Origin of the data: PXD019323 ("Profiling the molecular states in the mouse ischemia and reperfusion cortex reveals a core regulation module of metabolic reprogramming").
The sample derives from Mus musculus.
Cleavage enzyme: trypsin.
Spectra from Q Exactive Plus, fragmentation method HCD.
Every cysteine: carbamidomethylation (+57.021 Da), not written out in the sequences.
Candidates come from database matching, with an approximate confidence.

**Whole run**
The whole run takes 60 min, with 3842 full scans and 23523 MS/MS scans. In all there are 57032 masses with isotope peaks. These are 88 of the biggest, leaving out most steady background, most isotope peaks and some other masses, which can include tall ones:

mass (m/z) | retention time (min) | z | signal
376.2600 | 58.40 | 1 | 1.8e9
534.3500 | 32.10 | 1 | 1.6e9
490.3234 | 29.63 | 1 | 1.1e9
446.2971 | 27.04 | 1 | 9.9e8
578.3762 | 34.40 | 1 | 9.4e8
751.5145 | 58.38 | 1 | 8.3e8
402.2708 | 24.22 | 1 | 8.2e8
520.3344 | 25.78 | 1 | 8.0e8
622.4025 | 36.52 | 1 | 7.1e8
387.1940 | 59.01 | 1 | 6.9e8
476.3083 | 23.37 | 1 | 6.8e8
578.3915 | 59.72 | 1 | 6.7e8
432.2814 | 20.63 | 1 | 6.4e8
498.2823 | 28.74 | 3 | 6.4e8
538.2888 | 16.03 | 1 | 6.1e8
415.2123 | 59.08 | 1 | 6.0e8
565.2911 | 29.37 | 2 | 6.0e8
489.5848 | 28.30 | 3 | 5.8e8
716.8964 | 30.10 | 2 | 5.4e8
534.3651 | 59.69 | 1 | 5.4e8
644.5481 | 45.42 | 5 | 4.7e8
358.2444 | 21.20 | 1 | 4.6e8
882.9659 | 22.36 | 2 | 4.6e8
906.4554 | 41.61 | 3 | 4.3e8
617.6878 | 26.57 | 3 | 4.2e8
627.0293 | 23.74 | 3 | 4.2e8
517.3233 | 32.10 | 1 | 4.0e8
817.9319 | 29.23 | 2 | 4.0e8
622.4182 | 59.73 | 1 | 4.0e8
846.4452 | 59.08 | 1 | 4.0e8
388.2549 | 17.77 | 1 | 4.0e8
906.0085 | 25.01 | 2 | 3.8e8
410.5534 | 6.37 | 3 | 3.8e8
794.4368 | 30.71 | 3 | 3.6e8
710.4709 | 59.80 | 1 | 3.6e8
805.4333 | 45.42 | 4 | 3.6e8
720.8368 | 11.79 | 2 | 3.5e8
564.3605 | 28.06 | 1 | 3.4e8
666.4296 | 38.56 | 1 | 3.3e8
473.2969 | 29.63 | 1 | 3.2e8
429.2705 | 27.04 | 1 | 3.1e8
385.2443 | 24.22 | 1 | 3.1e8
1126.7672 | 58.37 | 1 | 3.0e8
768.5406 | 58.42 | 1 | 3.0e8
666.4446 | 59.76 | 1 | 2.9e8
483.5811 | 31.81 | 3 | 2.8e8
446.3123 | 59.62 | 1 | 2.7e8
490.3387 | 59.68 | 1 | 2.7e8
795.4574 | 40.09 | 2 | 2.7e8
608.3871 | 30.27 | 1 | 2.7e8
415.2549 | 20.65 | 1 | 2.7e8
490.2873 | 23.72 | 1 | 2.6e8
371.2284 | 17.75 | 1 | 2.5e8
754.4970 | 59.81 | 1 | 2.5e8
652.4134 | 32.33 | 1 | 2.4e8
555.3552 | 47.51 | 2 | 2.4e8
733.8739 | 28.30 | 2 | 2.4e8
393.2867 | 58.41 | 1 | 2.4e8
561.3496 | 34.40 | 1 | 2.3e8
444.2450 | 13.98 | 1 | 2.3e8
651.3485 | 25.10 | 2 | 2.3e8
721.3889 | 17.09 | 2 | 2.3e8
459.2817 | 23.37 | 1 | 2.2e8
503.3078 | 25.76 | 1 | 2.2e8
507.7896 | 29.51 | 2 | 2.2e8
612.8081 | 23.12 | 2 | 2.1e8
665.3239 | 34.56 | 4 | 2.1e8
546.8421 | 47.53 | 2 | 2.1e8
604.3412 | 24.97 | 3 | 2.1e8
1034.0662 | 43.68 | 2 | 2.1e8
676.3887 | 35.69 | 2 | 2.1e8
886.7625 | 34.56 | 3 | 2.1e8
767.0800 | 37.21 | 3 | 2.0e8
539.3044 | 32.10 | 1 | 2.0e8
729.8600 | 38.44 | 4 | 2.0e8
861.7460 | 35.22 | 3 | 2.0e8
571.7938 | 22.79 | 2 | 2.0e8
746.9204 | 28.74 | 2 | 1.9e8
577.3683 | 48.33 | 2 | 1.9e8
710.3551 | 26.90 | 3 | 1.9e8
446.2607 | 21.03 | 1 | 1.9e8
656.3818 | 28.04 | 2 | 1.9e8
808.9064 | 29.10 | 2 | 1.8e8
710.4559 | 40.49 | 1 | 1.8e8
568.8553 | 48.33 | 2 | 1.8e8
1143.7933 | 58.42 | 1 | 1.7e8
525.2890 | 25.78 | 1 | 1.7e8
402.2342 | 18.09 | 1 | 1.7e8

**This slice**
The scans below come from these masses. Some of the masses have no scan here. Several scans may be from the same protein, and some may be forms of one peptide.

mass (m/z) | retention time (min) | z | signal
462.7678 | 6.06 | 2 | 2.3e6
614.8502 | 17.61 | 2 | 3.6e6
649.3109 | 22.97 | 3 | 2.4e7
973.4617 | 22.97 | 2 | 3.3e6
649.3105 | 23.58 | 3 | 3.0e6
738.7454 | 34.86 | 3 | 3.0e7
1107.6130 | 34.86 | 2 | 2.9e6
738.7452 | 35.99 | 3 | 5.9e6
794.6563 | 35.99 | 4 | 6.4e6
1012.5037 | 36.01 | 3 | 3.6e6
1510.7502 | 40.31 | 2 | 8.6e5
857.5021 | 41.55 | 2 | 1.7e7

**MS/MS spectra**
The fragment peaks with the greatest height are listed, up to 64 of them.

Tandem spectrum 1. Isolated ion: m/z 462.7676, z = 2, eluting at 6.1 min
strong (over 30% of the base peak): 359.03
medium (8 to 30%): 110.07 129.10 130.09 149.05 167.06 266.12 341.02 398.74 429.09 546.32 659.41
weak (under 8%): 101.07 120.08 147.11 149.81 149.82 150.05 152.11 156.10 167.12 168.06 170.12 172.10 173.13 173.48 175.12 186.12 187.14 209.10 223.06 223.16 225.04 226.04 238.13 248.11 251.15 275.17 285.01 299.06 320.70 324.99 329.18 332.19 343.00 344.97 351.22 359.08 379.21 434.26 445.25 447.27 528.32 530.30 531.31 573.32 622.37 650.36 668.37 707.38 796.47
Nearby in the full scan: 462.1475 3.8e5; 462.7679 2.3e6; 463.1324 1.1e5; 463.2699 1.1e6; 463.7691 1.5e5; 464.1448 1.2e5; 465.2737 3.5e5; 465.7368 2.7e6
Annotation: y1 at 147.11 | y3 at 275.17 | y4 at 332.19 | y5 at 546.32 | y6 at 659.41 | y7 at 796.47 | y7(2+) at 398.74 | y8(2+) at 434.26 | b3 at 266.12 | b4 at 379.21 | b6 at 650.36 | b7 at 707.38 | y1-H2O at 129.10 | y1-NH3 at 130.09 | b3-H2O at 248.11 | a2 at 101.07 | a3 at 238.13 | a4 at 351.22 | internal K[+86.0368]GG at 329.18 | imm(H) at 110.07
Ranking:
- GAHLK[+86.0368]GGAK, 0.90
Protein: Glyceraldehyde-3-phosphate dehydrogenase (Gapdh, P16858)

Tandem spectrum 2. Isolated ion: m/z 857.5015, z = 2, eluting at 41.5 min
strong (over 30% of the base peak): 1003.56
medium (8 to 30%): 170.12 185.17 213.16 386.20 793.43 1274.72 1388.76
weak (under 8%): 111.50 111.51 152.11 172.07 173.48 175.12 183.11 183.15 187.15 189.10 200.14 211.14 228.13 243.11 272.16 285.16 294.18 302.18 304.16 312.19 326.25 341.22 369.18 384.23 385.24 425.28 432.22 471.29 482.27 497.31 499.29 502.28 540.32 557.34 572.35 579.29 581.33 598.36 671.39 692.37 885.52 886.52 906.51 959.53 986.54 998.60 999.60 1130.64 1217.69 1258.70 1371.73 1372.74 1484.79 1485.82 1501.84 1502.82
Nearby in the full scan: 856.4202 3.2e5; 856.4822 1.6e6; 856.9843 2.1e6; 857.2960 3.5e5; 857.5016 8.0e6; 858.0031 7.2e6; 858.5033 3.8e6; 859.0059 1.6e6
Annotation: y1 at 175.12 | y2 at 304.16 | y3 at 432.22 | y4 at 579.29 | y5 at 692.37 | y6 at 793.43 | y7 at 906.51 | y8 at 1003.56 | y8(2+) at 502.28 | y9 at 1217.69 | y10 at 1274.72 | y11 at 1388.76 | y12 at 1501.84 | b2 at 213.16 | b3 at 326.25 | b5 at 497.31 | y8-NH3 at 986.54 | y11-NH3 at 1371.73 | a2 at 185.17 | internal NG at 172.07 | internal PI-CO at 183.15 | internal IN-CO at 200.14 | internal PI at 211.14 | internal IN at 228.13 | internal GK[+86.0368] at 272.16 | internal ING at 285.16 | internal VING at 384.23 | internal NGK[+86.0368] at 386.20 | internal K[+86.0368]PI at 425.28 | internal INGK[+86.0368] at 499.29
Ranking:
- LVINGK[+86.0368]PITIFQER, 0.90
Protein: Glyceraldehyde-3-phosphate dehydrogenase (Gapdh, P16858)

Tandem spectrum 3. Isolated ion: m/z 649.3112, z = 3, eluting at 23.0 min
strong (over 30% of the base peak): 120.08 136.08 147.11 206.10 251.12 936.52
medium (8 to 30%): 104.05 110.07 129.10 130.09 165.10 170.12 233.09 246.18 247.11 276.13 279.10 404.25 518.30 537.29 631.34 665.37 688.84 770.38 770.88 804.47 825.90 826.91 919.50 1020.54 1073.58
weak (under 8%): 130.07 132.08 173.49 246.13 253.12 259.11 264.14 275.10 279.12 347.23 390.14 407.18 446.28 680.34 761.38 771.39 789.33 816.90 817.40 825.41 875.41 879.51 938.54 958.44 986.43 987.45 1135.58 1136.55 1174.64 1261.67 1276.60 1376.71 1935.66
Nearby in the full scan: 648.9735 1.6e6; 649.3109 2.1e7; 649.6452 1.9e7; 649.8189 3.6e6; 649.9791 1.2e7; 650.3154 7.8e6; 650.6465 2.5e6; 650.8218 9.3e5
Annotation: y1 at 147.11 | y2 at 246.18 | y3 at 347.23 | y4 at 404.25 | y5 at 518.30 | y6 at 665.37 | y7 at 879.51 | y8 at 936.52 | y9 at 1073.58 | y9(2+) at 537.29 | y10 at 1174.64 | y11 at 1261.67 | y11(2+) at 631.34 | y12(2+) at 688.84 | y13(2+) at 770.38 | b2 at 279.12 | b3 at 407.18 | y1-H2O at 129.10 | y1-NH3 at 130.09 | y8-NH3 at 919.50 | y13-H2O(2+) at 761.38 | y14-H2O(2+) at 825.41 | y14-NH3(2+) at 825.90 | a2 at 251.12 | internal FQ at 276.13 | internal YD at 279.10 | imm(M) at 104.05 | imm(H) at 110.07 | imm(F) at 120.08 | imm(Y) at 136.08 | y13(2+) iso1 at 770.88
Ranking:
- MFQYDSTHGK[+86.0368]FNGTVK, 0.90
Protein: Glyceraldehyde-3-phosphate dehydrogenase (Gapdh, P16858)

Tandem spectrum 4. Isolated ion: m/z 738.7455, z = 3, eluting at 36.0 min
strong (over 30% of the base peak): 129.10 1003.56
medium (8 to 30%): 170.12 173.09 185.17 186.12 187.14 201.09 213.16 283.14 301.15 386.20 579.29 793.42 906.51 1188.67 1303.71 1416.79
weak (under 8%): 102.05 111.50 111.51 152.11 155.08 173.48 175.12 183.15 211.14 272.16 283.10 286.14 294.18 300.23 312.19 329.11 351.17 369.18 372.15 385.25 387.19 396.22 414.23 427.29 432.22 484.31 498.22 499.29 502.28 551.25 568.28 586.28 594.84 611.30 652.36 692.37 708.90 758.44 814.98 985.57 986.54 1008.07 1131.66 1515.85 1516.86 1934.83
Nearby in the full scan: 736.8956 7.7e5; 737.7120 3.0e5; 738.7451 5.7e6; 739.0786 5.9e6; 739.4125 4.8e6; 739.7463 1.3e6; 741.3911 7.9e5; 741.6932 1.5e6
Compared with scan 2, this peptide measures about 500.23 Da heavier. Shared peaks include that scan's y1, y3, y4, y5, y6, y7, y8 and y8(2+).
Annotation: y1 at 175.12 | y3 at 432.22 | y4 at 579.29 | y5 at 692.37 | y6 at 793.42 | y7 at 906.51 | y8 at 1003.56 | y8(2+) at 502.28 | y9 at 1131.66 | y10 at 1188.67 | y10(2+) at 594.84 | y11 at 1303.71 | y11(2+) at 652.36 | y12 at 1416.79 | y12(2+) at 708.90 | y13 at 1515.85 | y13(2+) at 758.44 | y14(2+) at 814.98 | b2 at 201.09 | b4 at 372.15 | b5 at 586.28 | y8-NH3 at 986.54 | b5-H2O at 568.28 | a2 at 173.09 | internal PI-CO at 183.15 | internal LV-CO at 185.17 | internal GK at 186.12 | internal PI at 211.14 | internal LV at 213.16 | internal GK[+86.0368] at 272.16 | internal IN[+0.9840]G at 286.14 | internal PIT-H2O at 294.18 | internal N[+0.9840]GK at 301.15 | internal PIT at 312.19 | internal GK[+86.0368]L at 385.25 | internal NGK[+86.0368] at 386.20 | internal IN[+0.9840]GK at 414.23 | internal K[+86.0368]LV at 427.29 | internal GK[+86.0368]LV at 484.31 | internal NGK[+86.0368]L at 499.29 | imm(E) at 102.05 | y13 iso1 at 1516.86
Ranking:
- AENGK[+86.0368]LVIN[+0.9840]GKPITIFQER, 0.90
Protein: Glyceraldehyde-3-phosphate dehydrogenase (Gapdh, P16858)

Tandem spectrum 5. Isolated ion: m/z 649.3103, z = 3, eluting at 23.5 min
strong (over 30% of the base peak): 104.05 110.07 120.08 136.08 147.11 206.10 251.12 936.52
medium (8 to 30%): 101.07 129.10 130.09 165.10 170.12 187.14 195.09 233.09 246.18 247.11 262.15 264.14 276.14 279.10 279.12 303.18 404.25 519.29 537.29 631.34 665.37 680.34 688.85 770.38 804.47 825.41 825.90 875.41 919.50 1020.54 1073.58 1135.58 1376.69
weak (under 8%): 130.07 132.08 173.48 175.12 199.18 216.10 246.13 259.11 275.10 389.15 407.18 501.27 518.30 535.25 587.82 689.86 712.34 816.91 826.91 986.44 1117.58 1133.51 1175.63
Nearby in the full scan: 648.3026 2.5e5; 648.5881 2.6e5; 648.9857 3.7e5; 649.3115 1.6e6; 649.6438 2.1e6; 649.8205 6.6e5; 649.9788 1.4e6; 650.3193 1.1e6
The same precursor as scan 3. Recurring here: that scan's y5, y6, y8, y9, y9(2+), y11(2+), y12(2+) and y13(2+).
Annotation: y1 at 147.11 | y2 at 246.18 | y4 at 404.25 | y5 at 518.30 | y6 at 665.37 | y8 at 936.52 | y9 at 1073.58 | y9(2+) at 537.29 | y10(2+) at 587.82 | y11(2+) at 631.34 | y12 at 1376.69 | y12(2+) at 688.85 | y13(2+) at 770.38 | b2 at 279.12 | b3 at 407.18 | y1-H2O at 129.10 | y1-NH3 at 130.09 | y5-NH3 at 501.27 | y8-NH3 at 919.50 | y12-NH3(2+) at 680.34 | y14-H2O(2+) at 825.41 | y14-NH3(2+) at 825.90 | a2 at 251.12 | internal HG at 195.09 | internal FQ at 276.14 | internal YD at 279.10 | imm(Q) at 101.07 | imm(M) at 104.05 | imm(H) at 110.07 | imm(F) at 120.08 | imm(Y) at 136.08
Ranking:
- MFQYDSTHGK[+86.0368]FNGTVK, 0.90
Protein: Glyceraldehyde-3-phosphate dehydrogenase (Gapdh, P16858)

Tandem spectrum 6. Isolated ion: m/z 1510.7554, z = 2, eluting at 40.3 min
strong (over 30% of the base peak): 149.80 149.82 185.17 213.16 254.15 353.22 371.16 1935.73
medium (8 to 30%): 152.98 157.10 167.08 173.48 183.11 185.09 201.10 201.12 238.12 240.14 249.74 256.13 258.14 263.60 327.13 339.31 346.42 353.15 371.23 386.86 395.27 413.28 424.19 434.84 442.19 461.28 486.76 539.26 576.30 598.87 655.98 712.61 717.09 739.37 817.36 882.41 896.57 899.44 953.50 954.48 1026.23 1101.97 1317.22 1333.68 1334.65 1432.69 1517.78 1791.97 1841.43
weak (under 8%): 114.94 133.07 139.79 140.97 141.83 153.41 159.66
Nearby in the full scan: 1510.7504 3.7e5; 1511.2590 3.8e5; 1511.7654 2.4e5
Annotation: y4 at 461.28 | y5 at 576.30 | y6 at 739.37 | y7 at 953.50 | b2 at 213.16 | b4 at 413.28 | b4-H2O at 395.27 | a2 at 185.17 | internal SAP-H2O at 238.12 | internal SAP at 256.13 | internal PSAD at 371.16 | internal PSADA at 442.19
Ranking:
- VIISAPSADAPMFVMGVNHEK[+86.0368]YDNSLK as its M+1 isotope, 0.35
- another sequence or form, 0.65
Protein: Glyceraldehyde-3-phosphate dehydrogenase (Gapdh, P16858), if the peptide is right

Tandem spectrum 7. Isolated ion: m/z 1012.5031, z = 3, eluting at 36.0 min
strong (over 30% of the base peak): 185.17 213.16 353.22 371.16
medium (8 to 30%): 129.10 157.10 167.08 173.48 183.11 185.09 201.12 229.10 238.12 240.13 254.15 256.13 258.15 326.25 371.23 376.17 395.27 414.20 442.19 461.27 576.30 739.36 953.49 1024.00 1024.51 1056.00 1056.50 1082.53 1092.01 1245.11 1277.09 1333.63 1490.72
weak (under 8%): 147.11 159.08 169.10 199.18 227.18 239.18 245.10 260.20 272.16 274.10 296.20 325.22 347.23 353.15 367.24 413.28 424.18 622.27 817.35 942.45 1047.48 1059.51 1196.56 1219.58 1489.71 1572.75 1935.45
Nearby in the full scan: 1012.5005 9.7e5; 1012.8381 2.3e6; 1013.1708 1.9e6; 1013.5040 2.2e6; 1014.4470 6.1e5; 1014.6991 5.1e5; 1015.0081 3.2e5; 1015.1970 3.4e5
Annotation: y1 at 147.11 | y2 at 260.20 | y3 at 347.23 | y4 at 461.27 | y5 at 576.30 | y6 at 739.36 | y7 at 953.49 | y8 at 1082.53 | y9 at 1219.58 | y10 at 1333.63 | y12 at 1489.71 | y17(2+) at 1056.00 | b2 at 213.16 | b3 at 326.25 | b4 at 413.28 | y1-H2O at 129.10 | y17-CH4SO(2+) at 1024.00 | y17-NH3(2+) at 1047.48 | b4-H2O at 395.27 | a2 at 185.17 | internal GV at 157.10 | internal SA at 159.08 | internal PS-H2O at 167.08 | internal AP at 169.10 | internal IS-H2O at 183.11 | internal PS at 185.09 | internal II-CO at 199.18 | internal IS at 201.12 | internal II at 227.18 | internal PM at 229.10 | internal SAP-H2O at 238.12 | internal ISA-H2O at 254.15 | internal SAP at 256.13 | internal ISA at 272.16 | internal SAD at 274.10 | internal PSAD at 371.16 | internal PMF at 376.17 | internal PSADA at 442.19 | internal EK[+86.0368]YD at 622.27 | y17-CH4SO(2+) iso1 at 1024.51 | y12 iso1 at 1490.72
Ranking:
- VIISAPSADAPMFVM[+15.9949]GVNHEK[+86.0368]YDNSLK, 0.55
- VIISAPSADAPM[+15.9949]FVMGVNHEK[+86.0368]YDNSLK, 0.35
Protein: Glyceraldehyde-3-phosphate dehydrogenase (Gapdh, P16858)

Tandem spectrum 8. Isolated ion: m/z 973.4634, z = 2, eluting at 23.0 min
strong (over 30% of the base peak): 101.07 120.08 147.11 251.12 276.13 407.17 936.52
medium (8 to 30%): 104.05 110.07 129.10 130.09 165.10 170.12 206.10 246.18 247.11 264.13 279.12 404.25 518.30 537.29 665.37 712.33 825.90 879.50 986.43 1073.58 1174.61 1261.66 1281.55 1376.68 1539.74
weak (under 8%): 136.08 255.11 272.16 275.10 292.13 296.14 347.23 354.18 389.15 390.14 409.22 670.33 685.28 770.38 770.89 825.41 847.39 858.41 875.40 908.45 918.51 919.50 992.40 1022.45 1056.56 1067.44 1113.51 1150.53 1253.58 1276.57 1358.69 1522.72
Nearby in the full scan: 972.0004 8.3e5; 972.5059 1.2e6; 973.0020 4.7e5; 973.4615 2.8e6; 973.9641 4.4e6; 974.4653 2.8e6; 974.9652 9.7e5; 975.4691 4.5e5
Same neutral mass as scan 3, in a different charge state and at about the same time. Recurring here: that scan's y5, y6, y7, y8, y9, y9(2+), y11 and y13(2+).
Annotation: y1 at 147.11 | y2 at 246.18 | y3 at 347.23 | y4 at 404.25 | y5 at 518.30 | y6 at 665.37 | y7 at 879.50 | y8 at 936.52 | y9 at 1073.58 | y9(2+) at 537.29 | y10 at 1174.61 | y11 at 1261.66 | y12 at 1376.68 | y13 at 1539.74 | y13(2+) at 770.38 | b2 at 279.12 | b3 at 407.17 | b5 at 685.28 | b9 at 1067.44 | b10 at 1281.55 | y1-H2O at 129.10 | y1-NH3 at 130.09 | y8-H2O at 918.51 | y8-NH3 at 919.50 | y9-NH3 at 1056.56 | y12-H2O at 1358.69 | y13-NH3 at 1522.72 | y14-H2O(2+) at 825.41 | y14-NH3(2+) at 825.90 | b8-H2O at 992.40 | a2 at 251.12 | internal QY-CO at 264.13 | internal GK[+86.0368] at 272.16 | internal FQ at 276.13 | internal QY at 292.13 | internal HGK[+86.0368] at 409.22 | imm(Q) at 101.07 | imm(M) at 104.05 | imm(H) at 110.07 | imm(F) at 120.08 | imm(Y) at 136.08 | y13(2+) iso1 at 770.89
Ranking:
- MFQYDSTHGK[+86.0368]FNGTVK, 0.90
Protein: Glyceraldehyde-3-phosphate dehydrogenase (Gapdh, P16858)

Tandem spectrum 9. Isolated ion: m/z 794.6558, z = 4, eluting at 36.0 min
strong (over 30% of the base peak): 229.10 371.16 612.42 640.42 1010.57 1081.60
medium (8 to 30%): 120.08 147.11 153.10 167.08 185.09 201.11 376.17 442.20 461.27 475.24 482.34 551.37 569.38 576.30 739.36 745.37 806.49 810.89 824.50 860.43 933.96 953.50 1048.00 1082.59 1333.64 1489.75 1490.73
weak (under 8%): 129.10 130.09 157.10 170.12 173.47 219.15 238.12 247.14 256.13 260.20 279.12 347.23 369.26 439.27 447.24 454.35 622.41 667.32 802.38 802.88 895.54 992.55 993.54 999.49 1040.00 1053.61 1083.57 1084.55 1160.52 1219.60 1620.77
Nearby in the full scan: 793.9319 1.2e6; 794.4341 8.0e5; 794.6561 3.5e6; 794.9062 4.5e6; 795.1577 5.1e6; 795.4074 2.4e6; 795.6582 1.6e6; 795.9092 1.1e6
Annotation: y1 at 147.11 | y2 at 260.20 | y3 at 347.23 | y4 at 461.27 | y5 at 576.30 | y6 at 739.36 | y7 at 953.50 | y9 at 1219.60 | y10 at 1333.64 | y10(2+) at 667.32 | y12 at 1489.75 | y12(2+) at 745.37 | y13 at 1620.77 | y13(2+) at 810.89 | y14(2+) at 860.43 | y15(2+) at 933.96 | y16(2+) at 999.49 | y17(2+) at 1048.00 | b3 at 369.26 | b4 at 482.34 | b5 at 569.38 | b6 at 640.42 | b8 at 824.50 | b9 at 895.54 | b10 at 1010.57 | b11 at 1081.60 | y1-H2O at 129.10 | y1-NH3 at 130.09 | y13-NH3(2+) at 802.38 | b2-NH3(2+) at 120.08 | b5-H2O at 551.37 | b6-H2O at 622.41 | b8-H2O at 806.49 | b9-H2O(2+) at 439.27 | b10-H2O at 992.55 | b10-NH3 at 993.54 | a4 at 454.35 | a6 at 612.42 | a11 at 1053.61 | internal GV at 157.10 | internal PS-H2O at 167.08 | internal PS at 185.09 | internal PM-CO at 201.11 | internal FV-CO at 219.15 | internal PM at 229.10 | internal SAP-H2O at 238.12 | internal FV at 247.14 | internal SAP at 256.13 | internal MF at 279.12 | internal PSAD at 371.16 | internal PMF at 376.17 | internal PSADA at 442.20 | internal PMFV at 475.24 | y13-NH3(2+) iso1 at 802.88
Ranking:
- RVIISAPSADAPMFVMGVNHEK[+86.0368]YDNSLK, 0.90
Protein: Glyceraldehyde-3-phosphate dehydrogenase (Gapdh, P16858)

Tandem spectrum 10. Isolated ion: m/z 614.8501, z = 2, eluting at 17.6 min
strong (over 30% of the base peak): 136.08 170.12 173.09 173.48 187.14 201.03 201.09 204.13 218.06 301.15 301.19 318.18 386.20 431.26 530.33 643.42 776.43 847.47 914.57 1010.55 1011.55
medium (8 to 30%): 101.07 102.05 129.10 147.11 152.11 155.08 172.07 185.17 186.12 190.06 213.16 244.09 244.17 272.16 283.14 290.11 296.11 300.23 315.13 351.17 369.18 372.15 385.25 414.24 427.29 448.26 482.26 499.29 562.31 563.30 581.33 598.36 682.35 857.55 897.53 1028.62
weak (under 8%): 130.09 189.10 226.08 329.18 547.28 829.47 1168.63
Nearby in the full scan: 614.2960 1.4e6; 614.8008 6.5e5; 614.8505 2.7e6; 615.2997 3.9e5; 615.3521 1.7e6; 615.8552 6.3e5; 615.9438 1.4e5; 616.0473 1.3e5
Against scan 4, this peptide measures about 985.53 Da lighter. Recurring here: scan 4's b2 and b4. Moved by the same mass: that scan's y11 to 318.18 (y3 here), y12 to 431.26 (y4 here).
Annotation: y1 at 147.11 | y2 at 204.13 | y3 at 318.18 | y4 at 431.26 | y5 at 530.33 | y6 at 643.42 | y7 at 857.55 | y8 at 914.57 | y9 at 1028.62 | b2 at 201.09 | b3 at 315.13 | b4 at 372.15 | y1-H2O at 129.10 | y1-NH3 at 130.09 | y2-H2O at 186.12 | y3-NH3 at 301.15 | y4-NH3 at 414.24 | y8-NH3 at 897.53 | b6-NH3 at 682.35 | a2 at 173.09 | internal NG at 172.07 | internal LV-CO at 185.17 | internal LV at 213.16 | internal EN-H2O at 226.08 | internal EN at 244.09 | internal GK[+86.0368]-CO at 244.17 | internal GK[+86.0368] at 272.16 | internal GK[+86.0368]L at 385.25 | internal NGK[+86.0368] at 386.20 | internal K[+86.0368]LV at 427.29 | internal NGK[+86.0368]L at 499.29 | imm(E) at 102.05
Ranking:
- AENGK[+86.0368]LVINGK, 0.90
Protein: Glyceraldehyde-3-phosphate dehydrogenase (Gapdh, P16858)

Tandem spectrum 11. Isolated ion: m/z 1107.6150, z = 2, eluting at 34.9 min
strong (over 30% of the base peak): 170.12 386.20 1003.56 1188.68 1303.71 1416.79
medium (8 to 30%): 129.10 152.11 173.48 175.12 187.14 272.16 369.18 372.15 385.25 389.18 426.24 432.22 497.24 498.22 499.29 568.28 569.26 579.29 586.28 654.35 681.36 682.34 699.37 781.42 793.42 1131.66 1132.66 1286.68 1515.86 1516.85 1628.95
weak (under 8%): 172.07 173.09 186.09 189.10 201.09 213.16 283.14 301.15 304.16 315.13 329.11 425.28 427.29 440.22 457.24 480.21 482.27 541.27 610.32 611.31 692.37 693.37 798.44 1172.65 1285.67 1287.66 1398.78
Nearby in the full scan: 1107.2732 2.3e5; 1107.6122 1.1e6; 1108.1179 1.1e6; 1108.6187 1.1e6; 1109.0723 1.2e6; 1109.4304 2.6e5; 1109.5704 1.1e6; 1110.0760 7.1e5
The same neutral mass as scan 4, in a different charge state. The peaks in common include scan 4's y5, y6, y8, y9, y10, y11, y12 and y13.
Annotation: y1 at 175.12 | y2 at 304.16 | y3 at 432.22 | y4 at 579.29 | y5 at 692.37 | y6 at 793.42 | y8 at 1003.56 | y9 at 1131.66 | y10 at 1188.68 | y11 at 1303.71 | y12 at 1416.79 | y13 at 1515.86 | y14 at 1628.95 | b2 at 201.09 | b3 at 315.13 | b4 at 372.15 | b5 at 586.28 | b6 at 699.37 | b7 at 798.44 | y11-NH3 at 1286.68 | y12-H2O at 1398.78 | b5-H2O at 568.28 | b5-NH3 at 569.26 | b6-H2O at 681.36 | b6-NH3 at 682.34 | b7-NH3 at 781.42 | a2 at 173.09 | internal NG at 172.07 | internal LV at 213.16 | internal GK[+86.0368] at 272.16 | internal N[+0.9840]GK at 301.15 | internal GK[+86.0368]L at 385.25 | internal NGK[+86.0368] at 386.20 | internal PITI at 425.28 | internal K[+86.0368]LV at 427.29 | internal NGK[+86.0368]L at 499.29 | y9 iso1 at 1132.66
Ranking:
- AENGK[+86.0368]LVIN[+0.9840]GKPITIFQER, 0.90
Protein: Glyceraldehyde-3-phosphate dehydrogenase (Gapdh, P16858)

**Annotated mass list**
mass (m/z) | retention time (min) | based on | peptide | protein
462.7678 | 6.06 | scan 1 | GAHLK[+86.0368]GGAK | Gapdh
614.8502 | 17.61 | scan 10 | AENGK[+86.0368]LVINGK | Gapdh
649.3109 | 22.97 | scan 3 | MFQYDSTHGK[+86.0368]FNGTVK | Gapdh
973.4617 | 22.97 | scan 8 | MFQYDSTHGK[+86.0368]FNGTVK | Gapdh
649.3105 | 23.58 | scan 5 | MFQYDSTHGK[+86.0368]FNGTVK | Gapdh
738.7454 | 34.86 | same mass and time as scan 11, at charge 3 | AENGK[+86.0368]LVIN[+0.9840]GKPITIFQER | Gapdh
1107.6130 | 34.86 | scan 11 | AENGK[+86.0368]LVIN[+0.9840]GKPITIFQER | Gapdh
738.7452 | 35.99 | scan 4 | AENGK[+86.0368]LVIN[+0.9840]GKPITIFQER | Gapdh
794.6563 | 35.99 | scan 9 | RVIISAPSADAPMFVMGVNHEK[+86.0368]YDNSLK | Gapdh
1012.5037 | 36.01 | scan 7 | VIISAPSADAPMFVM[+15.9949]GVNHEK[+86.0368]YDNSLK (site uncertain) | Gapdh
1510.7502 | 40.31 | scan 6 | VIISAPSADAPMFVMGVNHEK[+86.0368]YDNSLK as its M+1 isotope (only a guess) | Gapdh, if the peptide is right
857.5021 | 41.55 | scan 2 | LVINGK[+86.0368]PITIFQER | Gapdh

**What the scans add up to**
- Scans 1, 2, 3, 4, 5, 7, 8, 9, 10 and 11: 7 peptides of Glyceraldehyde-3-phosphate dehydrogenase (Gapdh, P16858). These scans cover residues 44-78 and 107-143 of its 333 residues. Scan 6 may belong here too.